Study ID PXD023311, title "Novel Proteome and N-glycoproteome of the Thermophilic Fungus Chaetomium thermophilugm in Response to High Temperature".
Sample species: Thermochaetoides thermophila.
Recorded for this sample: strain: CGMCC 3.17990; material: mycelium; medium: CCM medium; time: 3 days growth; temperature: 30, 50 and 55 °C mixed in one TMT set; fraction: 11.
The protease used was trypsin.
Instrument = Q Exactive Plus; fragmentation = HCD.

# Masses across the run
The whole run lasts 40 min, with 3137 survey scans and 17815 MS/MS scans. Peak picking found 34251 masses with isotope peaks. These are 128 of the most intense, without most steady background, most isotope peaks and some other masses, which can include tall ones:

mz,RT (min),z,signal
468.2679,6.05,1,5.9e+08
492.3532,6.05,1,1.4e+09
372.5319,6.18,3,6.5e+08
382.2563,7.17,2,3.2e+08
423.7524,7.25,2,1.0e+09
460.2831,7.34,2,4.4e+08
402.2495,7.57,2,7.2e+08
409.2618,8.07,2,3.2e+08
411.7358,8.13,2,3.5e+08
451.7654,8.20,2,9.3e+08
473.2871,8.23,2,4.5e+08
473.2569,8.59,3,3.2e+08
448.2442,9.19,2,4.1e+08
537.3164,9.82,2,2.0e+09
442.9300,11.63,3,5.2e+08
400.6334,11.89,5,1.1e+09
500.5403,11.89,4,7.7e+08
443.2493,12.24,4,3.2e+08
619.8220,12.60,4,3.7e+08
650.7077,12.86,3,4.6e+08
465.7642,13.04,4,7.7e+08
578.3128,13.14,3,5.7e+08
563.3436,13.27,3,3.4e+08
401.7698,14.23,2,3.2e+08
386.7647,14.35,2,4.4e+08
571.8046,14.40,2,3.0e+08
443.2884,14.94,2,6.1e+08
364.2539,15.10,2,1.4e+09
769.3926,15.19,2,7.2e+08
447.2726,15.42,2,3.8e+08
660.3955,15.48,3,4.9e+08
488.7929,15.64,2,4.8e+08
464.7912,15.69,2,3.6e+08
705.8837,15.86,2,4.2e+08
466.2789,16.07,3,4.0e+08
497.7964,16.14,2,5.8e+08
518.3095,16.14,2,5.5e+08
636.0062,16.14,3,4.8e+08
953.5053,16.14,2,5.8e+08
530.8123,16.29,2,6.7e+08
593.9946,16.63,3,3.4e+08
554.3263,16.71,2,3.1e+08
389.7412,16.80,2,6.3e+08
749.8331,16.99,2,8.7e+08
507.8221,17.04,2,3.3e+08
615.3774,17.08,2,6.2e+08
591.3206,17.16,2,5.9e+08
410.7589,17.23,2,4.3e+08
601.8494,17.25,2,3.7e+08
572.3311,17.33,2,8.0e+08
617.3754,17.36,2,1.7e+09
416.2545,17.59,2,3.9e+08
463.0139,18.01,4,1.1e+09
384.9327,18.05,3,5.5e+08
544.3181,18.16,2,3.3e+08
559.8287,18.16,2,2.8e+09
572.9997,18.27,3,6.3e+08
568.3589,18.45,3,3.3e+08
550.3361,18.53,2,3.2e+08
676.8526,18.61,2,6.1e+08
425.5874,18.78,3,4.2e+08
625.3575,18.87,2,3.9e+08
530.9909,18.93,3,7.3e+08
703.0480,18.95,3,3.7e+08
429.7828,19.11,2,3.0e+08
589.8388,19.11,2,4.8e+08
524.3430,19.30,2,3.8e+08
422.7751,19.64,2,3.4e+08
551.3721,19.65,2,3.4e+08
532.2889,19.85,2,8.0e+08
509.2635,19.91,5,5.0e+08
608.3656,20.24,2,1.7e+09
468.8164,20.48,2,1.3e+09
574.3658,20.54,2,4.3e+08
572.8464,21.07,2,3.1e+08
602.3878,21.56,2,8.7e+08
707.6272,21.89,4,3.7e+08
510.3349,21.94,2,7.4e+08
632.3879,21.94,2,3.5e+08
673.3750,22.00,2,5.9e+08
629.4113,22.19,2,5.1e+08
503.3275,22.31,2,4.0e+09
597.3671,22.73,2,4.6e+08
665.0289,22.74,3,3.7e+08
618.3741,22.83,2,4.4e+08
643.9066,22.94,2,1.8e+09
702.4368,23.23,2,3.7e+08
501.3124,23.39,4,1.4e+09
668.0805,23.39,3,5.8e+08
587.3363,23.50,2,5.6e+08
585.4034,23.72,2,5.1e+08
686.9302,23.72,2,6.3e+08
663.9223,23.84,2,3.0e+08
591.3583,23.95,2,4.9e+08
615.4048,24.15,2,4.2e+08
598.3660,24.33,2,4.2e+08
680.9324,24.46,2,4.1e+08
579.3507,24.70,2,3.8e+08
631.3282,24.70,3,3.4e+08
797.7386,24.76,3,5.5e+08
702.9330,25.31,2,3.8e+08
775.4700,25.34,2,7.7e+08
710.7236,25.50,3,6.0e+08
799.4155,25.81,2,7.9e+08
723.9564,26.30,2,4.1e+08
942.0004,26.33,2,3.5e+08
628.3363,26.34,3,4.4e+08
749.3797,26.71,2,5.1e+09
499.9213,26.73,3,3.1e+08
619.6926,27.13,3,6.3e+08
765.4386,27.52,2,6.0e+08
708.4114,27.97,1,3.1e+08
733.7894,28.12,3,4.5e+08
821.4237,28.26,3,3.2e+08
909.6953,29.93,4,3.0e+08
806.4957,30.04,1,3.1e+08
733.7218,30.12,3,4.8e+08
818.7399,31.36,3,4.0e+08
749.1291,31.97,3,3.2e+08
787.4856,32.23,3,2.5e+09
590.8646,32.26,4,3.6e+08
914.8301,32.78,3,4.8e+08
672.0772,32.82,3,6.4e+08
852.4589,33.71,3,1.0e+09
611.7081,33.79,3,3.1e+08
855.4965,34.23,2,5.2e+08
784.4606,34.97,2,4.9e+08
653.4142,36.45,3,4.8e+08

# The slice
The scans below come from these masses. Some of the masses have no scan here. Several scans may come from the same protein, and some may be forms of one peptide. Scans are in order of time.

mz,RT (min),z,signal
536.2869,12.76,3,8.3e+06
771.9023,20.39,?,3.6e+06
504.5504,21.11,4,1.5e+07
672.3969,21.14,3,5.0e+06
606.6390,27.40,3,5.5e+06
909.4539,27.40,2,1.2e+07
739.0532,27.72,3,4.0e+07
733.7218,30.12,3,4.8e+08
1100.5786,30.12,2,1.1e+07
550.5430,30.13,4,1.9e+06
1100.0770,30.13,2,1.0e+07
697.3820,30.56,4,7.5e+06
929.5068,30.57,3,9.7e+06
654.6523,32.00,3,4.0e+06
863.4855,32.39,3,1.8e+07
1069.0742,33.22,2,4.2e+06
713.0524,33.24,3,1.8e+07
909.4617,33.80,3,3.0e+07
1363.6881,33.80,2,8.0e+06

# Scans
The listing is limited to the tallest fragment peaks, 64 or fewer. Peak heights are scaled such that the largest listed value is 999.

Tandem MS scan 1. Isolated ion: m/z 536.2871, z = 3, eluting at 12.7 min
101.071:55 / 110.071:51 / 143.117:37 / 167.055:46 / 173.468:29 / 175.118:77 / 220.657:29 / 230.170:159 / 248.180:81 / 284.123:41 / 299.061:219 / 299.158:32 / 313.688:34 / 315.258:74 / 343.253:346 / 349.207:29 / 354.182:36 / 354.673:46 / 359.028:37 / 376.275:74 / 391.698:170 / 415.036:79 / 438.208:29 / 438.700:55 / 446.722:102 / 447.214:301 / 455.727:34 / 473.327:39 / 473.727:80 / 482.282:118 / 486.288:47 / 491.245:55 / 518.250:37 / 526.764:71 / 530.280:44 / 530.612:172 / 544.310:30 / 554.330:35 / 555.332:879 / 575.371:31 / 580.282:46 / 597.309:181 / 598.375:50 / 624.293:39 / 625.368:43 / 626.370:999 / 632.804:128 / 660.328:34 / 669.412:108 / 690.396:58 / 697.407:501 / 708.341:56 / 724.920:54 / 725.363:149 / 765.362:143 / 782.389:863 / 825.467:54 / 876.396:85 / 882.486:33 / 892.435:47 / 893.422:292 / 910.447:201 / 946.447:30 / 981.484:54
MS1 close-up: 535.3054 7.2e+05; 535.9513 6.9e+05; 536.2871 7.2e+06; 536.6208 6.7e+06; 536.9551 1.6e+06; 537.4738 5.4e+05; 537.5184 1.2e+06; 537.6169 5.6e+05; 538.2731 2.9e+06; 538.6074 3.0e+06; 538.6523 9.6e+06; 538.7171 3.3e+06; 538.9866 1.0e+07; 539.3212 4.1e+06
Interpreted peaks: 101.071 -> immonium Q; 110.071 -> immonium H; 175.118 -> y1; 230.170 -> cleaved tag; 284.123 -> internal-PDA; 299.158 -> y4^2; 315.258 -> a1; 343.253 -> b1; 354.182 -> y5-H2O^2; 354.673 -> y5-NH3^2; 391.698 -> y6^2; 446.722 -> y7-H2O^2; 447.214 -> y7-NH3^2; 455.727 -> y7^2; 482.282 -> y3; 491.245 -> y8^2; 518.250 -> y9-NH3^2; 526.764 -> y9^2; 530.280 -> prec-H2O^3; 530.612 -> prec-NH3^3; 555.332 -> b3; 580.282 -> y4-NH3; 597.309 -> y4; 598.375 -> a4; 624.293 -> y11-NH3^2; 626.370 -> b4; 632.804 -> y11^2; 660.328 -> b10^2; 669.412 -> a5; 697.407 -> b5; 708.341 -> y5-NH3; 725.363 -> y5; 765.362 -> y6-NH3; 782.389 -> y6; 825.467 -> b6; 882.486 -> b7; 892.435 -> y7-H2O; 893.422 -> y7-NH3; 910.447 -> y7; 981.484 -> y8
Best hit: (+229.16)-LPDAAQGQDH(+57.02)LR
Certainty: 0.90

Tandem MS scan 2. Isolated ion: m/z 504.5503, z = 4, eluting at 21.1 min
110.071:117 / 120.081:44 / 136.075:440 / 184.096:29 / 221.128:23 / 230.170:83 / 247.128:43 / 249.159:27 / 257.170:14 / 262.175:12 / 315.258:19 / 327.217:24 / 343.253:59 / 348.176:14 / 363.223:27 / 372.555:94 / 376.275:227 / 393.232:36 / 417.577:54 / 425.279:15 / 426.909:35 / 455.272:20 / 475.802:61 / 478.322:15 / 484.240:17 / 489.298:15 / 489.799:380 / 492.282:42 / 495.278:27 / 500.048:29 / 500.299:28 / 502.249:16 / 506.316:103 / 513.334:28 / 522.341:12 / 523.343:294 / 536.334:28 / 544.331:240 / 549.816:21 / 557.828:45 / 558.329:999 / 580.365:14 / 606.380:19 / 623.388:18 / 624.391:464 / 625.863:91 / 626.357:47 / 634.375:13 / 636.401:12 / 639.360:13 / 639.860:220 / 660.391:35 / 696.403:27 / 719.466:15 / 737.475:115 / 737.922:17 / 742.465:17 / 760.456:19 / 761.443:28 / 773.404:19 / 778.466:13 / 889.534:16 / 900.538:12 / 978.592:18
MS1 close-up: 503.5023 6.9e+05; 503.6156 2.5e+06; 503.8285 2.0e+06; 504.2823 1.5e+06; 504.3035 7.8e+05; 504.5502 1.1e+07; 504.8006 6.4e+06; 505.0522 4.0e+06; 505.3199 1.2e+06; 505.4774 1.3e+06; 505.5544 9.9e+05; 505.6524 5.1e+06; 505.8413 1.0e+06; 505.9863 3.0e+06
Interpreted peaks: 110.071 -> immonium H; 120.081 -> immonium F; 136.075 -> immonium Y; 230.170 -> cleaved tag; 262.175 -> y2^2; 315.258 -> a1; 327.217 -> b4^2; 343.253 -> b1; 372.555 -> b8^3; 376.275 -> y1; 425.279 -> b6^2; 426.909 -> b9^3; 489.799 -> b7^2; 500.048 -> prec-H2O^4; 500.299 -> prec-NH3^4; 506.316 -> y2-NH3; 523.343 -> y2; 549.816 -> b8-NH3^2; 558.329 -> b8^2; 606.380 -> y3-H2O; 624.391 -> y3; 636.401 -> b4-NH3; 639.860 -> b9^2; 696.403 -> b10^2; 719.466 -> y4-H2O; 737.475 -> y4; 737.922 -> b11-H2O^2; 900.538 -> y5; 978.592 -> b7
Best hit: (+229.16)-LPGRPVEHYLTFK(+229.16)
Certainty: 0.99

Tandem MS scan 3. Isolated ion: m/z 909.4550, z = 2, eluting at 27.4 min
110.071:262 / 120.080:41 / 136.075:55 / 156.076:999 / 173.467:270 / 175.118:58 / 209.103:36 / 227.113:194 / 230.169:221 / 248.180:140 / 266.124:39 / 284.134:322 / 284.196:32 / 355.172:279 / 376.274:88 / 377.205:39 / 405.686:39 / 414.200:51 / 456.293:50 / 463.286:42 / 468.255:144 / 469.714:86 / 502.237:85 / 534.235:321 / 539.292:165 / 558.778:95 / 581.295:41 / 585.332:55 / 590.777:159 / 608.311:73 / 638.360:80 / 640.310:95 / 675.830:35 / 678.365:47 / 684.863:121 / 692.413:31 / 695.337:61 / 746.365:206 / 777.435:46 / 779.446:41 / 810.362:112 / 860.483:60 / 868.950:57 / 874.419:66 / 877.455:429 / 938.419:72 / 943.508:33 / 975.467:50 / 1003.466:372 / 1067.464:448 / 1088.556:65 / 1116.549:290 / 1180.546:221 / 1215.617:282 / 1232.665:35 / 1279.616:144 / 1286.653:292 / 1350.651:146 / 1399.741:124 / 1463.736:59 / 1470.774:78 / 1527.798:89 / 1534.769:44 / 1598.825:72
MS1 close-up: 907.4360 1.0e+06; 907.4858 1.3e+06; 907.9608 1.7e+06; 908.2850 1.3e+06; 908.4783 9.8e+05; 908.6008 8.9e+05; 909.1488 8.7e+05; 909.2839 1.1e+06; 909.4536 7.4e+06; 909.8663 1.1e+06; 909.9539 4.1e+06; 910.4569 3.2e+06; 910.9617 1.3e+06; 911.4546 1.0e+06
Interpreted peaks: 110.071 -> immonium H; 120.080 -> immonium F; 156.076 -> y1; 209.103 -> y2-H2O; 227.113 -> y2; 230.169 -> cleaved tag; 266.124 -> y3-H2O; 284.134 -> y3; 284.196 -> internal-IVA; 355.172 -> y4; 377.205 -> b1; 468.255 -> y5; 539.292 -> y6; 581.295 -> b3; 638.360 -> y7; 695.337 -> b4; 746.365 -> b5-CH4SO; 810.362 -> b5; 874.419 -> b6-CH4SO; 877.455 -> prec-CH4SO^2; 938.419 -> b6; 1003.466 -> b7-CH4SO; 1067.464 -> b7; 1116.549 -> b8-CH4SO; 1180.546 -> b8; 1215.617 -> b9-CH4SO; 1279.616 -> b9; 1286.653 -> b10-CH4SO; 1350.651 -> b10; 1399.741 -> b11-CH4SO; 1463.736 -> b11; 1470.774 -> b12-CH4SO; 1527.798 -> b13-CH4SO; 1534.769 -> b12; 1598.825 -> b14-CH4SO
Best hit: (+229.16)-M(+15.99)GFNDQEIVALAGAH
Certainty: 0.99

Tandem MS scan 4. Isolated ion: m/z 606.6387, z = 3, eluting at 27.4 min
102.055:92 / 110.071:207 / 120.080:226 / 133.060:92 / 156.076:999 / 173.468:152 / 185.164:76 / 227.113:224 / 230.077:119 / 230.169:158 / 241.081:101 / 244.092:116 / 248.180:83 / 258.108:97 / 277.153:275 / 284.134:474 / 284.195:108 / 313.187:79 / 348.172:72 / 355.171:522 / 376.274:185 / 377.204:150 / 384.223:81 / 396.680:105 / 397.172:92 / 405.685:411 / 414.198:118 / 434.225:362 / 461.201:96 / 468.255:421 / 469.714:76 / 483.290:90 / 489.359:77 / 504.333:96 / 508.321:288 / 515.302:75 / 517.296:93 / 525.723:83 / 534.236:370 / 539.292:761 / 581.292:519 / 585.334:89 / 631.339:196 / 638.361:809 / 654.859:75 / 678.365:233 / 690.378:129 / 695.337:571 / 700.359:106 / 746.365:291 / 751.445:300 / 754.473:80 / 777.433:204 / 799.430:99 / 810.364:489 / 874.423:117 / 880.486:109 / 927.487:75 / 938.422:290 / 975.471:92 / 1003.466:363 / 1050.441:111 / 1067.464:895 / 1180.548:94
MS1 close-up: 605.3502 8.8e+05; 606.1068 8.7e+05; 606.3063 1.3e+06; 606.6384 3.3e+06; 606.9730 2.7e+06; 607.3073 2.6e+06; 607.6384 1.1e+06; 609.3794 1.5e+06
Same neutral mass as scan 3, at another charge and at about the same time. The peaks in common include scan 3's b8, y1, y2, y3, y4, y5, y6 and y7.
Interpreted peaks: 102.055 -> immonium E; 110.071 -> immonium H; 120.080 -> immonium F; 156.076 -> y1; 227.113 -> y2; 230.077 -> internal-ND; 230.169 -> cleaved tag; 244.092 -> internal-DQ; 258.108 -> internal-QE; 284.134 -> y3; 284.195 -> internal-IVA; 313.187 -> internal-ALAG; 355.171 -> y4; 377.204 -> b1; 434.225 -> b2; 468.255 -> y5; 517.296 -> b3-CH4SO; 539.292 -> y6; 581.292 -> b3; 631.339 -> b4-CH4SO; 638.361 -> y7; 695.337 -> b4; 746.365 -> b5-CH4SO; 751.445 -> y8; 810.364 -> b5; 874.423 -> b6-CH4SO; 880.486 -> y9; 938.422 -> b6; 1003.466 -> b7-CH4SO; 1050.441 -> b7-NH3; 1067.464 -> b7; 1180.548 -> b8
Best hit: (+229.16)-M(+15.99)GFNDQEIVALAGAH
Certainty: 0.99

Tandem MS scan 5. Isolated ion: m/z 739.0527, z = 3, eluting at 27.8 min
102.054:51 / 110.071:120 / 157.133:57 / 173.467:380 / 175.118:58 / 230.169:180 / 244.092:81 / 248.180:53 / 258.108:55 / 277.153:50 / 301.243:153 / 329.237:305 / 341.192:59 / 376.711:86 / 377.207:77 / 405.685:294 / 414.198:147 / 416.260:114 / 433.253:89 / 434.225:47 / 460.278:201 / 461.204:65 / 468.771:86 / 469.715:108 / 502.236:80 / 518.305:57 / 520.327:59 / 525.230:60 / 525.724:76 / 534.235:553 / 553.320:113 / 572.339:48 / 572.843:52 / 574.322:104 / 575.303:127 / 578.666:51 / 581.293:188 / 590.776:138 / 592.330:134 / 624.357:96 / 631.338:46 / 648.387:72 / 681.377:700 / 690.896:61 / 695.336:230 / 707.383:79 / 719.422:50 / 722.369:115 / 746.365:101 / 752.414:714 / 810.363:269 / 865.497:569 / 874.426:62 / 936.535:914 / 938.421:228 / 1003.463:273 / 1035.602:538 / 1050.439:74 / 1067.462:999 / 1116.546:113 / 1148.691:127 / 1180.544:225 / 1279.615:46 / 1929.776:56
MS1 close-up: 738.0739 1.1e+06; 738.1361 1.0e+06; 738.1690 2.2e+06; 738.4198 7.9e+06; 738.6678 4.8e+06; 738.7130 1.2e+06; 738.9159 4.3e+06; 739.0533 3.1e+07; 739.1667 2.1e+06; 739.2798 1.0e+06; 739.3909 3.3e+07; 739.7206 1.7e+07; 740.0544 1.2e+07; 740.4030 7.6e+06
Compared with scan 3, the neutral mass is about 397.24 Da heavier. Shared peaks include scan 3's b1, b3, b4, b5, b6, b7, b8 and b9. Moved by the same mass: scan 3's y1 to 553.320 (y5 here), y2 to 624.357 (y6 here), y3 to 681.377 (y7 here), y4 to 752.414 (y8 here), y5 to 865.497 (y9 here).
Interpreted peaks: 102.054 -> immonium E; 110.071 -> immonium H; 175.118 -> y1; 230.169 -> cleaved tag; 244.092 -> internal-DQ; 258.108 -> internal-QE; 341.192 -> y7^2; 376.711 -> y8^2; 377.207 -> b1; 416.260 -> y4; 433.253 -> y9^2; 434.225 -> b2; 468.771 -> y10^2; 518.305 -> y11^2; 553.320 -> y5; 581.293 -> b3; 624.357 -> y6; 631.338 -> b4-CH4SO; 681.377 -> y7; 695.336 -> b4; 746.365 -> b5-CH4SO; 752.414 -> y8; 810.363 -> b5; 865.497 -> y9; 874.426 -> b6-CH4SO; 936.535 -> y10; 938.421 -> b6; 1003.463 -> b7-CH4SO; 1035.602 -> y11; 1050.439 -> b7-NH3; 1067.462 -> b7; 1116.546 -> b8-CH4SO; 1148.691 -> y12; 1180.544 -> b8; 1279.615 -> b9
Best hit: (+229.16)-M(+15.99)GFNDQEIVALAGAHALGR
Certainty: 0.99

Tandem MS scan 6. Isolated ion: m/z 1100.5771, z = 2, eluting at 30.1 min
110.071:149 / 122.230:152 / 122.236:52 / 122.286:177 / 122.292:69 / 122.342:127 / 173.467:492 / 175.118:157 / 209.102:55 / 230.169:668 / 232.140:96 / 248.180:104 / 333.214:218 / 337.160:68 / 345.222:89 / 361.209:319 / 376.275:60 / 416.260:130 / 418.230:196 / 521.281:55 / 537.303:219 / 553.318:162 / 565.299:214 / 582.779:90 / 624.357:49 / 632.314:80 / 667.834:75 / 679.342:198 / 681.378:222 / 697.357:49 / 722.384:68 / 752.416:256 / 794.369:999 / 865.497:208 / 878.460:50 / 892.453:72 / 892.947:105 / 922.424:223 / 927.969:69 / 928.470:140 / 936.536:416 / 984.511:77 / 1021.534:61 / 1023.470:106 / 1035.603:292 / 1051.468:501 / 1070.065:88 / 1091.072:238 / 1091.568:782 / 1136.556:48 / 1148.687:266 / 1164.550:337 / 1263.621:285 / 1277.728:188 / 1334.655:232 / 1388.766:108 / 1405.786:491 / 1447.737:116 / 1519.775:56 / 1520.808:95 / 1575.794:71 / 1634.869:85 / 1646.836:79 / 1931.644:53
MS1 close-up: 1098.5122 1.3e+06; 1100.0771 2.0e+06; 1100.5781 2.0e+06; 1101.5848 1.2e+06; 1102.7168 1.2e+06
Interpreted peaks: 110.071 -> immonium H; 175.118 -> y1; 209.102 -> internal-AH; 230.169 -> cleaved tag; 232.140 -> y2; 333.214 -> a1; 337.160 -> internal-AGAH; 345.222 -> y3; 361.209 -> b1; 416.260 -> y4; 418.230 -> b2; 537.303 -> a3; 553.318 -> y5; 565.299 -> b3; 624.357 -> y6; 679.342 -> b4; 681.378 -> y7; 752.416 -> y8; 794.369 -> b5; 865.497 -> y9; 892.453 -> b15^2; 892.947 -> b15^2+i; 922.424 -> b6; 927.969 -> b16^2; 928.470 -> b16^2+i; 936.536 -> y10; 984.511 -> b17^2; 1023.470 -> a7; 1035.603 -> y11; 1051.468 -> b7; 1091.072 -> prec-H2O^2; 1091.568 -> prec-NH3^2; 1136.556 -> a8; 1148.687 -> y12; 1164.550 -> b8; 1263.621 -> b9; 1277.728 -> y13; 1334.655 -> b10; 1388.766 -> y14-NH3; 1405.786 -> y14; 1447.737 -> b11; 1520.808 -> y15; 1575.794 -> b13; 1634.869 -> y16; 1646.836 -> b14
Best hit: (+229.16)-MGFNDQEIVALAGAHALGR via the M+1 peak
Certainty: 0.99

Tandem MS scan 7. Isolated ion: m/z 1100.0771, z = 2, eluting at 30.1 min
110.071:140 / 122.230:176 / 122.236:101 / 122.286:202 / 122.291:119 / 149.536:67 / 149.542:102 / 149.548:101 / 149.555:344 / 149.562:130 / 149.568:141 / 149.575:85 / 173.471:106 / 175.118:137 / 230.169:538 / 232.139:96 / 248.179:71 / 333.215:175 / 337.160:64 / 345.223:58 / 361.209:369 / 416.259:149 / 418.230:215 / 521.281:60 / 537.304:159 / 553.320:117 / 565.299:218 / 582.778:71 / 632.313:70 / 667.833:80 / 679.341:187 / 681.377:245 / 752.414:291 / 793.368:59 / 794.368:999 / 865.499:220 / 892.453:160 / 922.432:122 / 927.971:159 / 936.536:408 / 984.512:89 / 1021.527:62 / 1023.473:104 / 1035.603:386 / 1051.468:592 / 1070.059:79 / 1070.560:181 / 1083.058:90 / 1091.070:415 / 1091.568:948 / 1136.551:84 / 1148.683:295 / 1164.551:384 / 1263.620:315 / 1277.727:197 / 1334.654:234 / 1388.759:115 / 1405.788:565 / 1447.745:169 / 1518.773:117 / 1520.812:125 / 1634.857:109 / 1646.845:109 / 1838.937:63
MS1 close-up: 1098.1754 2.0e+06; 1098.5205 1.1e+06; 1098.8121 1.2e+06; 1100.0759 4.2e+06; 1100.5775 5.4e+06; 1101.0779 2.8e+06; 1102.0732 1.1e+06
Compared with scan 5, the neutral mass is about 16.00 Da lighter. The peaks in common include that scan's y4, y5, y7, y8, y9, y10, y11 and y12. Shifted by that mass: scan 5's b1 to 361.209, b2 to 418.230, b3 to 565.299, b4 to 679.341, b5 to 794.368.
Interpreted peaks: 110.071 -> immonium H; 175.118 -> y1; 230.169 -> cleaved tag; 232.139 -> y2; 333.215 -> a1; 337.160 -> internal-AGAH; 345.223 -> y3; 361.209 -> b1; 416.259 -> y4; 418.230 -> b2; 537.304 -> a3; 553.320 -> y5; 565.299 -> b3; 679.341 -> b4; 681.377 -> y7; 752.414 -> y8; 794.368 -> b5; 865.499 -> y9; 892.453 -> b15^2; 922.432 -> b6; 927.971 -> b16^2; 936.536 -> y10; 984.512 -> b17^2; 1023.473 -> a7; 1035.603 -> y11; 1051.468 -> b7; 1091.070 -> prec-H2O^2; 1091.568 -> prec-NH3^2; 1136.551 -> a8; 1148.683 -> y12; 1164.551 -> b8; 1263.620 -> b9; 1277.727 -> y13; 1334.654 -> b10; 1388.759 -> y14-NH3; 1405.788 -> y14; 1447.745 -> b11; 1518.773 -> b12; 1520.812 -> y15; 1634.857 -> y16; 1646.845 -> b14; 1838.937 -> y18
Best hit: (+229.16)-MGFNDQEIVALAGAHALGR
Certainty: 0.99

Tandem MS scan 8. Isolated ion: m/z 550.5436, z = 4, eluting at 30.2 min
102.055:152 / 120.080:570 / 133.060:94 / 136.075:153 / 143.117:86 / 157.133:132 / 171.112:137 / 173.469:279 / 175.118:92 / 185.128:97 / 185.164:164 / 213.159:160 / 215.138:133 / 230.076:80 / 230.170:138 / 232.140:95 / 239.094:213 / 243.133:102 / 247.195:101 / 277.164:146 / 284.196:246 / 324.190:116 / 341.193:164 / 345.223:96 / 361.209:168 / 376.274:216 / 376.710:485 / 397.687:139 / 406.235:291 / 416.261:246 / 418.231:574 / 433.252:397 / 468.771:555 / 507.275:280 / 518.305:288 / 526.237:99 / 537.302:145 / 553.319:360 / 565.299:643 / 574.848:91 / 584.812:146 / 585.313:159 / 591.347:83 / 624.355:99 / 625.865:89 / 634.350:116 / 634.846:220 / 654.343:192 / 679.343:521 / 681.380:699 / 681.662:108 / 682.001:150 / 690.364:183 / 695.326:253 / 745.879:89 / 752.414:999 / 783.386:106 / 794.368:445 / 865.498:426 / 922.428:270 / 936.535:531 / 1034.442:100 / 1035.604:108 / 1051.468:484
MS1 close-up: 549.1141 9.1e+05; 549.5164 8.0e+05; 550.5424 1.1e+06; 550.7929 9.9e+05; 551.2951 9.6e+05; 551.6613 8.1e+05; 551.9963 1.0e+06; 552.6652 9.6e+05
The same neutral mass as scan 7, in a different charge state and at about the same time. The peaks in common include scan 7's y3, y4, y5, y7, y8, y9, y10 and y11.
Interpreted peaks: 102.055 -> immonium E; 120.080 -> immonium F; 143.117 -> internal-VA-CO; 157.133 -> internal-AL-CO; 171.112 -> internal-VA; 175.118 -> y1; 185.128 -> internal-AL; 185.164 -> internal-IV-CO; 213.159 -> internal-IV; 215.138 -> internal-EI-CO; 230.076 -> internal-ND; 230.170 -> cleaved tag; 232.140 -> y2; 243.133 -> internal-EI; 277.164 -> y5^2; 284.196 -> internal-IVA; 341.193 -> y7^2; 345.223 -> y3; 361.209 -> b1; 376.710 -> y8^2; 416.261 -> y4; 418.231 -> b2; 433.252 -> y9^2; 468.771 -> y10^2; 518.305 -> y11^2; 537.302 -> a3; 553.319 -> y5; 565.299 -> b3; 574.848 -> y12^2; 624.355 -> y6; 679.343 -> b4; 681.380 -> y7; 752.414 -> y8; 794.368 -> b5; 865.498 -> y9; 922.428 -> b6; 936.535 -> y10; 1034.442 -> b7-NH3; 1035.604 -> y11; 1051.468 -> b7
Best hit: (+229.16)-MGFNDQEIVALAGAHALGR
Certainty: 0.99

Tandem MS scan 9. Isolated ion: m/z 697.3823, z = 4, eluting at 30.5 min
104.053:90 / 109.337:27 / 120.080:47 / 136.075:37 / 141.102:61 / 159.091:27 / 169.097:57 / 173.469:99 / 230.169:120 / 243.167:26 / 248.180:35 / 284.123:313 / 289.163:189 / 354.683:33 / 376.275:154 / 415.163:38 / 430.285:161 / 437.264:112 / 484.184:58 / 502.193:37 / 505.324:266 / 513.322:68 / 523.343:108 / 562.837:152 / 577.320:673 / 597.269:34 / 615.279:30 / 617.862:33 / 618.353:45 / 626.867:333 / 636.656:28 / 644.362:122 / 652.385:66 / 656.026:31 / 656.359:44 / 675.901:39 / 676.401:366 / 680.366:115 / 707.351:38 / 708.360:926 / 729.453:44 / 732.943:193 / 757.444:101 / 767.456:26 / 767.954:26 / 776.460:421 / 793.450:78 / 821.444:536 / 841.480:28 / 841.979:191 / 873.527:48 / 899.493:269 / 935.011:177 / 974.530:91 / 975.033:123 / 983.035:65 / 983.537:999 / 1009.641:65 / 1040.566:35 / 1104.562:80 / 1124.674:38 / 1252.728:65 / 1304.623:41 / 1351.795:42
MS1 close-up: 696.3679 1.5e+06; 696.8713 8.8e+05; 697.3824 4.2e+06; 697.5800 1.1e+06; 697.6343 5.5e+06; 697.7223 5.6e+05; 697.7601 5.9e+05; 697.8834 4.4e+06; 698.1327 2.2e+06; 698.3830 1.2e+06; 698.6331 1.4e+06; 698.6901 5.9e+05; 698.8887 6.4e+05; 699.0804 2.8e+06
Interpreted peaks: 104.053 -> immonium M; 120.080 -> immonium F; 141.102 -> internal-PA-CO; 169.097 -> internal-PA; 230.169 -> cleaved tag; 284.123 -> internal-PAD; 376.275 -> y1; 415.163 -> internal-PADM; 430.285 -> b2; 502.193 -> internal-PADMS; 505.324 -> y4^2; 513.322 -> b3-CH4SO; 523.343 -> y2; 562.837 -> y5^2; 577.320 -> b3; 615.279 -> internal-PADMSL; 617.862 -> y6-H2O^2; 618.353 -> y6-NH3^2; 626.867 -> y6^2; 644.362 -> b4-CH4SO; 652.385 -> y3; 656.026 -> y13^3; 656.359 -> y13^3+i; 676.401 -> y7^2; 680.366 -> a4; 708.360 -> b4; 732.943 -> y8^2; 757.444 -> b5-CH4SO; 767.456 -> y9-H2O^2; 767.954 -> y9-H2O^2+i; 776.460 -> y9^2; 793.450 -> a5; 821.444 -> b5; 841.979 -> y10^2; 899.493 -> y11^2; 935.011 -> y12^2; 974.530 -> y13-H2O^2; 975.033 -> y13-NH3^2; 983.537 -> y13^2; 1009.641 -> y4; 1040.566 -> b8-CH4SO; 1104.562 -> b8; 1124.674 -> y5; 1252.728 -> y6; 1304.623 -> b10-H2O; 1351.795 -> y7
Best hit: (+229.16)-SLM(+15.99)MLPADMSLVQDK(+229.16)EFK(+229.16)
Certainty: 0.99

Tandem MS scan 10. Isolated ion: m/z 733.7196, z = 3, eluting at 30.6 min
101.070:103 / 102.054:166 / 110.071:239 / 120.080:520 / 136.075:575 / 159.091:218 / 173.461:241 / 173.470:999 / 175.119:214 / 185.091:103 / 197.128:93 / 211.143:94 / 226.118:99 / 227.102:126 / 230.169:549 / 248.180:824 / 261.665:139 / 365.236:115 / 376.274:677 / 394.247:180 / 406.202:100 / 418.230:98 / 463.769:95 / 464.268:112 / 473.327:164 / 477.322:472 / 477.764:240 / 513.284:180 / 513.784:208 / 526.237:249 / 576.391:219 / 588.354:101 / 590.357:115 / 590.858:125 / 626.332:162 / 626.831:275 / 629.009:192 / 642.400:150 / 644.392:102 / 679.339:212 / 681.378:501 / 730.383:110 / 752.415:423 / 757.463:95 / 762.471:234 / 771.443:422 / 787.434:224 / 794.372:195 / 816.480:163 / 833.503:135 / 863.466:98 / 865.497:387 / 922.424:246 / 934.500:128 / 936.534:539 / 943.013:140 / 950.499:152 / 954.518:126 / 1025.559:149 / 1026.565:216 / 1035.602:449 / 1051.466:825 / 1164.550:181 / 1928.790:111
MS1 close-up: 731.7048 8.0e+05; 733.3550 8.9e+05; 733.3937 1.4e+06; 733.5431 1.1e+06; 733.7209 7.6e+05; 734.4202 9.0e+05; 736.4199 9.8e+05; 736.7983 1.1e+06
Same neutral mass as scan 7, at another charge and at about the same time. The peaks in common include that scan's b7, b8, y1, y7, y8, y9, y10 and y11.
Interpreted peaks: 101.070 -> immonium Q; 102.054 -> immonium E; 110.071 -> immonium H; 120.080 -> immonium F; 175.119 -> y1; 230.169 -> cleaved tag; 418.230 -> b2; 679.339 -> b4; 681.378 -> y7; 752.415 -> y8; 794.372 -> b5; 865.497 -> y9; 922.424 -> b6; 936.534 -> y10; 1035.602 -> y11; 1051.466 -> b7; 1164.550 -> b8
Best hit: (+229.16)-MGFNDQEIVALAGAHALGR
Certainty: 0.99

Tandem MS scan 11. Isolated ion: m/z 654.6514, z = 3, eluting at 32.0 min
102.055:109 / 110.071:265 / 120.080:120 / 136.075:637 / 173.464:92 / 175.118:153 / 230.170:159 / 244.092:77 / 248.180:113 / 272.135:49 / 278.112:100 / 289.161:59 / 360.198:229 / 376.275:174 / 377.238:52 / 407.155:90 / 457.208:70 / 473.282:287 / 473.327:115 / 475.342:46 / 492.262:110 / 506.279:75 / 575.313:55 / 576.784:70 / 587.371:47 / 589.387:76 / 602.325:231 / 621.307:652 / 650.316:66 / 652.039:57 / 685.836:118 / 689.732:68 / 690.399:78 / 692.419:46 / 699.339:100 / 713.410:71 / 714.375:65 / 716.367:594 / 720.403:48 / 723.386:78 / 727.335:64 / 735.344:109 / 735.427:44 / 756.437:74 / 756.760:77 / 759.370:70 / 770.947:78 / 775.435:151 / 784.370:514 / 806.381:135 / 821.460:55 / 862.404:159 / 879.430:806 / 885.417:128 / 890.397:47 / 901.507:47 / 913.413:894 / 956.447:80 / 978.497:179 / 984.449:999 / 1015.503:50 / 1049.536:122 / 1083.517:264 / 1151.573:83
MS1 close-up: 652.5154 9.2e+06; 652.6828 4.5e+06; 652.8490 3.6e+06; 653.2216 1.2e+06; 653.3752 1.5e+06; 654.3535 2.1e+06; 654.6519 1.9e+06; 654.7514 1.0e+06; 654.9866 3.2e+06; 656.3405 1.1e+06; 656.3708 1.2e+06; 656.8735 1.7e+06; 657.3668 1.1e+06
Interpreted peaks: 102.055 -> immonium E; 120.080 -> immonium F; 136.075 -> immonium Y; 175.118 -> y1; 230.170 -> cleaved tag; 244.092 -> internal-NE; 272.135 -> y2-NH3; 278.112 -> internal-YN; 289.161 -> y2; 360.198 -> y3; 377.238 -> b1; 407.155 -> internal-YNE; 473.282 -> y4; 506.279 -> b2; 602.325 -> y5; 621.307 -> b3; 699.339 -> y6-NH3; 716.367 -> y6; 784.370 -> b4; 862.404 -> y7-NH3; 879.430 -> y7; 885.417 -> a5; 913.413 -> b5; 978.497 -> y8; 984.449 -> b6; 1049.536 -> y9; 1083.517 -> b7
Best hit: (+229.16)-FEDYQ(+0.98)AVYNEIANR
Certainty: 0.99

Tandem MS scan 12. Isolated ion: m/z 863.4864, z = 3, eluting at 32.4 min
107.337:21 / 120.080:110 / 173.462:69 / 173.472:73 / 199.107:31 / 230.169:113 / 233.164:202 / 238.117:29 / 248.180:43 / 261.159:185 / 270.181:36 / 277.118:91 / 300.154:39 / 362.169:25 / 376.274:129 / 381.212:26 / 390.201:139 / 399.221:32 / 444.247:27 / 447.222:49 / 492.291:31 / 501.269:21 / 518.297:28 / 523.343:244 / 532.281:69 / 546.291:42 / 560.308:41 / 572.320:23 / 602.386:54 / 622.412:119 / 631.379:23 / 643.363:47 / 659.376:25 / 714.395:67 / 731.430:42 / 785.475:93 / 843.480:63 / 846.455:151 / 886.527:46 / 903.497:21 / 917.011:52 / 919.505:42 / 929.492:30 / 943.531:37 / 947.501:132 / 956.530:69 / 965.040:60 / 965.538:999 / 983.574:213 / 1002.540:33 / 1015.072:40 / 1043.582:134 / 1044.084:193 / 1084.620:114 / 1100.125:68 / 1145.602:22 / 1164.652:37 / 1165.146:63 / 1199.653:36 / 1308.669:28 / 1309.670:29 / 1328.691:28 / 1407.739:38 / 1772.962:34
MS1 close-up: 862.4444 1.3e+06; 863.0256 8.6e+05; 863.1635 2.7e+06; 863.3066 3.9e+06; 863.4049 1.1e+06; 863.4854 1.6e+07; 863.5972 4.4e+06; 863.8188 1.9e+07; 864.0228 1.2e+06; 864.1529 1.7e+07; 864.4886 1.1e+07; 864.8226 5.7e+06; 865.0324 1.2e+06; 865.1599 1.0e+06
Interpreted peaks: 120.080 -> immonium F; 199.107 -> internal-TP; 230.169 -> cleaved tag; 233.164 -> a2; 261.159 -> b2; 270.181 -> internal-LGV; 277.118 -> internal-FE; 300.154 -> internal-ELG; 362.169 -> internal-PTY; 376.274 -> y1; 390.201 -> b3; 399.221 -> internal-ELGV; 447.222 -> internal-FELG; 492.291 -> y6^2; 523.343 -> y2; 560.308 -> b5; 602.386 -> internal-PFK(+229.16); 622.412 -> y3; 631.379 -> a6; 659.376 -> b6; 731.430 -> internal-PFK(+229.16)E; 785.475 -> y4; 843.480 -> y10^2; 846.455 -> internal-PFK(+229.16)ED; 886.527 -> y5; 903.497 -> b8; 917.011 -> y11^2; 947.501 -> internal-PFK(+229.16)EDT; 956.530 -> y12-H2O^2; 965.538 -> y12^2; 983.574 -> y6; 1015.072 -> y13^2; 1043.582 -> y14^2; 1044.084 -> y14^2+i; 1084.620 -> y7; 1100.125 -> y15^2; 1164.652 -> y16^2; 1165.146 -> y16^2+i; 1199.653 -> y8; 1328.691 -> y9
Best hit: LFELGVPFK(+229.16)EDTPTYVFK(+229.16)
Certainty: 0.99

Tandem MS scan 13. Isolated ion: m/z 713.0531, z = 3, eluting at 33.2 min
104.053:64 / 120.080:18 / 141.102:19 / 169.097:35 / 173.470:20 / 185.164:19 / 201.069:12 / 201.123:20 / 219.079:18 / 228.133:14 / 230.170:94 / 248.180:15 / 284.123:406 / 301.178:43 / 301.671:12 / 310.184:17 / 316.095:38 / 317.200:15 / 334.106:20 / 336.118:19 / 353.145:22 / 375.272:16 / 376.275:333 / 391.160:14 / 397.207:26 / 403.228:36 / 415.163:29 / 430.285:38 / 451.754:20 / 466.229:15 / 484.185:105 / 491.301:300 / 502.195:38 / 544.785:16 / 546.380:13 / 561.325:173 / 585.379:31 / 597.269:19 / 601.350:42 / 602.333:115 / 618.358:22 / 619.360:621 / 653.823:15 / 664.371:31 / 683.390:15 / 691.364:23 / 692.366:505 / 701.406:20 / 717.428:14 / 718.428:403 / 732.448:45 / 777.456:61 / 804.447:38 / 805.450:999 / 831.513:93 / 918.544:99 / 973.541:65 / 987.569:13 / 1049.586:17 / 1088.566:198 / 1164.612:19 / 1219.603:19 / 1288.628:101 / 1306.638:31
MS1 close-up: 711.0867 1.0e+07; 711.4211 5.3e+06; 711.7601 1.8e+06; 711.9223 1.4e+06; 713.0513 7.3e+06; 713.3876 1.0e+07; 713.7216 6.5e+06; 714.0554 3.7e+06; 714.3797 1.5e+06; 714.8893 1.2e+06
Interpreted peaks: 104.053 -> immonium M; 141.102 -> internal-PA-CO; 169.097 -> internal-PA; 201.069 -> internal-MS-H2O; 201.123 -> internal-SL; 219.079 -> internal-MS; 228.133 -> internal-VQ; 230.170 -> cleaved tag; 284.123 -> internal-PAD; 301.178 -> y3-H2O^2; 301.671 -> y3-NH3^2; 310.184 -> y3^2; 316.095 -> internal-DMS-H2O; 317.200 -> b1; 334.106 -> internal-DMS; 376.275 -> y1; 397.207 -> internal-LPAD; 415.163 -> internal-PADM; 430.285 -> b2; 491.301 -> y2; 502.195 -> internal-PADMS; 561.325 -> b3; 601.350 -> y3-H2O; 602.333 -> y3-NH3; 619.360 -> y3; 664.371 -> a4; 692.366 -> b4; 701.406 -> y4-NH3; 718.428 -> y4; 777.456 -> a5; 805.450 -> b5; 831.513 -> y5; 918.544 -> y6; 973.541 -> b7; 1049.586 -> y7; 1088.566 -> b8; 1164.612 -> y8; 1219.603 -> b9; 1288.628 -> b10-H2O; 1306.638 -> b10
Best hit: (+229.16)-SLMMLPADMSLVQDK(+229.16)
Certainty: 0.99

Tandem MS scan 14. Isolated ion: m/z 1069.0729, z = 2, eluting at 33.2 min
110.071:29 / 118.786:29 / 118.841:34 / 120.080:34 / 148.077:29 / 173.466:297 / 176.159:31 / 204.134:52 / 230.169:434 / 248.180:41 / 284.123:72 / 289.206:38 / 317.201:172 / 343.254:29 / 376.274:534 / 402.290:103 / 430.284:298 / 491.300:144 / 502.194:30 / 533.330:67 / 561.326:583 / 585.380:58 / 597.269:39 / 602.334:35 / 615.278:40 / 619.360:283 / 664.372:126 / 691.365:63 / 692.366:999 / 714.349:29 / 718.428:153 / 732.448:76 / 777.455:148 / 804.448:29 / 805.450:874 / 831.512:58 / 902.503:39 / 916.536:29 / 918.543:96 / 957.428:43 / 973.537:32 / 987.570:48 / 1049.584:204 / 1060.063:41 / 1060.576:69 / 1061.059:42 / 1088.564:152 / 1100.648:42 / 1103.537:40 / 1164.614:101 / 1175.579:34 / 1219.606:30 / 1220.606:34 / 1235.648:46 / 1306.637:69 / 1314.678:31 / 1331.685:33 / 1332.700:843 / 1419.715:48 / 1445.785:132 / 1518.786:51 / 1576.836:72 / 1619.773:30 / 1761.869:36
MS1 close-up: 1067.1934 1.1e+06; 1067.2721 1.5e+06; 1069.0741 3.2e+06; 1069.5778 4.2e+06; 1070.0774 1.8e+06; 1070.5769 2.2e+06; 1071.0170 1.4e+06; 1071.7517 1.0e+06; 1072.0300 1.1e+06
The same neutral mass as scan 13, in a different charge state and at about the same time. Recurring here: scan 13's y1, y2, y3, y4, y5, y6, y7 and y8.
Interpreted peaks: 230.169 -> cleaved tag; 284.123 -> internal-PAD; 289.206 -> a1; 317.201 -> b1; 376.274 -> y1; 402.290 -> a2; 430.284 -> b2; 491.300 -> y2; 502.194 -> internal-PADMS; 533.330 -> a3; 561.326 -> b3; 602.334 -> y3-NH3; 615.278 -> internal-PADMSL; 619.360 -> y3; 664.372 -> a4; 692.366 -> b4; 718.428 -> y4; 777.455 -> a5; 805.450 -> b5; 831.512 -> y5; 902.503 -> b6; 918.543 -> y6; 973.537 -> b7; 1049.584 -> y7; 1060.063 -> prec-H2O^2; 1060.576 -> a8; 1088.564 -> b8; 1164.614 -> y8; 1219.606 -> b9; 1220.606 -> b9+i; 1235.648 -> y9; 1306.637 -> b10; 1314.678 -> y10-H2O; 1332.700 -> y10; 1419.715 -> b11; 1445.785 -> y11; 1518.786 -> b12; 1576.836 -> y12; 1761.869 -> b14
Best hit: (+229.16)-SLMMLPADMSLVQDK(+229.16)
Certainty: 0.99

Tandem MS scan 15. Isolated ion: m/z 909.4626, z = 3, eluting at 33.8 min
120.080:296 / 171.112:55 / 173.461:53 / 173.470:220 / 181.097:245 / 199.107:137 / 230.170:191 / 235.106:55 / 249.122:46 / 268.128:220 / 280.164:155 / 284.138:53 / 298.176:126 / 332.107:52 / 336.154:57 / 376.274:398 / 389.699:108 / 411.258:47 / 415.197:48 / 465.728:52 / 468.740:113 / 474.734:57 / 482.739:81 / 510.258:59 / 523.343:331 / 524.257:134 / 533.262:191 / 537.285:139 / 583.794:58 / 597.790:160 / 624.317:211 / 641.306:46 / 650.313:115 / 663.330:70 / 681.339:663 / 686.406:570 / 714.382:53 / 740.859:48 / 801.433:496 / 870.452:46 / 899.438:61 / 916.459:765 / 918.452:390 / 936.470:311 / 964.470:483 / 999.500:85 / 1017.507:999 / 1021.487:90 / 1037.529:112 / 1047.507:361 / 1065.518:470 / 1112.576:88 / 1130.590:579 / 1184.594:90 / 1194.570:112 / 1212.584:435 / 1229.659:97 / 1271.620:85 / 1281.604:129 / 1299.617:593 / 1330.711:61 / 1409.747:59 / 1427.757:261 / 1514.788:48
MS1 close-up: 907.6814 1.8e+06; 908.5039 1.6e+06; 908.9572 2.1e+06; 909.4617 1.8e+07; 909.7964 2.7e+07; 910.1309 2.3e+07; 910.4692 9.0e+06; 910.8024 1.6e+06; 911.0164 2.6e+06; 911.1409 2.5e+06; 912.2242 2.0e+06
Interpreted peaks: 120.080 -> immonium F; 171.112 -> internal-PT-CO; 181.097 -> internal-PT-H2O; 199.107 -> internal-PT; 230.170 -> cleaved tag; 235.106 -> internal-FS; 249.122 -> internal-TF; 280.164 -> internal-PTV-H2O; 284.138 -> internal-PW; 298.176 -> internal-PTV; 332.107 -> internal-TN(+0.98)D; 336.154 -> internal-TFS; 376.274 -> y1; 411.258 -> internal-PTVL; 523.343 -> y2; 537.285 -> b3; 624.317 -> b4; 663.330 -> b5-H2O; 681.339 -> b5; 686.406 -> y3; 714.382 -> y10^2; 801.433 -> y4; 899.438 -> y5-NH3; 916.459 -> y5; 936.470 -> a7; 964.470 -> b7; 999.500 -> y6-H2O; 1017.507 -> y6; 1037.529 -> a8; 1047.507 -> b8-H2O; 1065.518 -> b8; 1112.576 -> y7-H2O; 1130.590 -> y7; 1184.594 -> a9; 1194.570 -> b9-H2O; 1212.584 -> b9; 1229.659 -> y8; 1271.620 -> a10; 1281.604 -> b10-H2O; 1299.617 -> b10; 1330.711 -> y9; 1409.747 -> y10-H2O; 1427.757 -> y10; 1514.788 -> y11
Best hit: (+229.16)-SGYSGPWTFSPTVLTN(+0.98)DYFK(+229.16)
Certainty: 0.99

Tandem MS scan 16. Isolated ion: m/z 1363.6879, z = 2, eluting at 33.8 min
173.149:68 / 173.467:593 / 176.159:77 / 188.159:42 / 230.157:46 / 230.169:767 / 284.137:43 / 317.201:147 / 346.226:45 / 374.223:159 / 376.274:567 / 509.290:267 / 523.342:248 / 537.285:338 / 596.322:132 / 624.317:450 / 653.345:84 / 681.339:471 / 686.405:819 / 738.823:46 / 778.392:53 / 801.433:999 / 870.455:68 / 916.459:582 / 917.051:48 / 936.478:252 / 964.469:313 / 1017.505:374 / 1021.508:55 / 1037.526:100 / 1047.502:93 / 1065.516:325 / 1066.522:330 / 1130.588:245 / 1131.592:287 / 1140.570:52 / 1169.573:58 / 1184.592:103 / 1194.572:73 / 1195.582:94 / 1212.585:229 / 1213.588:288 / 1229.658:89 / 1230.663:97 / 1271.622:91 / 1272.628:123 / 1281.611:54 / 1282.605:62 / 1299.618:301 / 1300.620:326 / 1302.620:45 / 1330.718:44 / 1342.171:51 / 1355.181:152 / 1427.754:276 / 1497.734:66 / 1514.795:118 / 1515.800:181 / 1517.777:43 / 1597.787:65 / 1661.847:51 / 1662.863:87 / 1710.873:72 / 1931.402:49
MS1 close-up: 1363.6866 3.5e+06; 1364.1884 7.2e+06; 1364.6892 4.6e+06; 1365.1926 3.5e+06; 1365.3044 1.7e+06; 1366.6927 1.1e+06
The same neutral mass as scan 15, in a different charge state and at about the same time. Recurring here: that scan's y3, y4, y5, y6, y7, y8, y10 and y11.
Interpreted peaks: 230.169 -> cleaved tag; 284.137 -> internal-PW; 317.201 -> b1; 346.226 -> a2; 374.223 -> b2; 376.274 -> y1; 509.290 -> a3; 523.342 -> y2; 537.285 -> b3; 596.322 -> a4; 624.317 -> b4; 653.345 -> a5; 681.339 -> b5; 686.405 -> y3; 778.392 -> b6; 801.433 -> y4; 916.459 -> y5; 936.478 -> a7; 964.469 -> b7; 1017.505 -> y6; 1037.526 -> a8; 1047.502 -> b8-H2O; 1065.516 -> b8; 1066.522 -> b8+i; 1130.588 -> y7; 1131.592 -> y7+i; 1184.592 -> a9; 1194.572 -> b9-H2O; 1195.582 -> b9-H2O+i; 1212.585 -> b9; 1213.588 -> b9+i; 1229.658 -> y8; 1230.663 -> y8+i; 1271.622 -> a10; 1272.628 -> a10+i; 1281.611 -> b10-H2O; 1282.605 -> b10-H2O+i; 1299.618 -> b10; 1300.620 -> b10+i; 1355.181 -> prec-NH3^2; 1427.754 -> y10; 1514.795 -> y11; 1515.800 -> y11+i; 1661.847 -> y12; 1662.863 -> y12+i
Best hit: (+229.16)-SGYSGPWTFSPTVLTN(+0.98)DYFK(+229.16)
Certainty: 0.99

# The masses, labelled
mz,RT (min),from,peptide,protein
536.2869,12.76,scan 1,(+229.16)-LPDAAQGQDH(+57.02)LR,Peroxidase (G0SBM7)
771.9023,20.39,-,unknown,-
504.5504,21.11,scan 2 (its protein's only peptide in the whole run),(+229.16)-LPGRPVEHYLTFK(+229.16),sphingolipid C(9)-methyltransferase (G0SFN1) (rests on one peptide)
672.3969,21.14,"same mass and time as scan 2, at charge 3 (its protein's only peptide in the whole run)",(+229.16)-LPGRPVEHYLTFK(+229.16),sphingolipid C(9)-methyltransferase (G0SFN1) (rests on one peptide)
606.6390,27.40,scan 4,(+229.16)-M(+15.99)GFNDQEIVALAGAH,Peroxidase (G0SBM7)
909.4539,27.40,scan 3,(+229.16)-M(+15.99)GFNDQEIVALAGAH,Peroxidase (G0SBM7)
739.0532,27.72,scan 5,(+229.16)-M(+15.99)GFNDQEIVALAGAHALGR,Peroxidase (G0SBM7)
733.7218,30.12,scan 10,(+229.16)-MGFNDQEIVALAGAHALGR,Peroxidase (G0SBM7)
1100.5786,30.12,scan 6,(+229.16)-MGFNDQEIVALAGAHALGR via the M+1 peak,Peroxidase (G0SBM7)
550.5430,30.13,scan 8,(+229.16)-MGFNDQEIVALAGAHALGR,Peroxidase (G0SBM7)
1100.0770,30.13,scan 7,(+229.16)-MGFNDQEIVALAGAHALGR,Peroxidase (G0SBM7)
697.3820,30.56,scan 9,(+229.16)-SLM(+15.99)MLPADMSLVQDK(+229.16)EFK(+229.16),Peroxidase (G0SBM7)
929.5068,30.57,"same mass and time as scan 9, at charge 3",(+229.16)-SLM(+15.99)MLPADMSLVQDK(+229.16)EFK(+229.16),Peroxidase (G0SBM7)
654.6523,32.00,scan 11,(+229.16)-FEDYQ(+0.98)AVYNEIANR,Peroxidase (G0SBM7)
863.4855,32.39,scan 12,LFELGVPFK(+229.16)EDTPTYVFK(+229.16),Peroxidase (G0SBM7)
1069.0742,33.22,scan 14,(+229.16)-SLMMLPADMSLVQDK(+229.16),Peroxidase (G0SBM7)
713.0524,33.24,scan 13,(+229.16)-SLMMLPADMSLVQDK(+229.16),Peroxidase (G0SBM7)
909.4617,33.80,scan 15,(+229.16)-SGYSGPWTFSPTVLTN(+0.98)DYFK(+229.16),Peroxidase (G0SBM7)
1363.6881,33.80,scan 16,(+229.16)-SGYSGPWTFSPTVLTN(+0.98)DYFK(+229.16),Peroxidase (G0SBM7)

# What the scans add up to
- Scans 1, 3, 4, 5, 6, 7, 8, 9, 10, 11, 12, 13, 14, 15 and 16: 8 peptides of Peroxidase (CTHT_0054130, G0SBM7, Chaetomium thermophilum). These scans cover residues 81-94, 208-219, 225-243, 249-268, 293-310 and 334-351 of its 355 residues.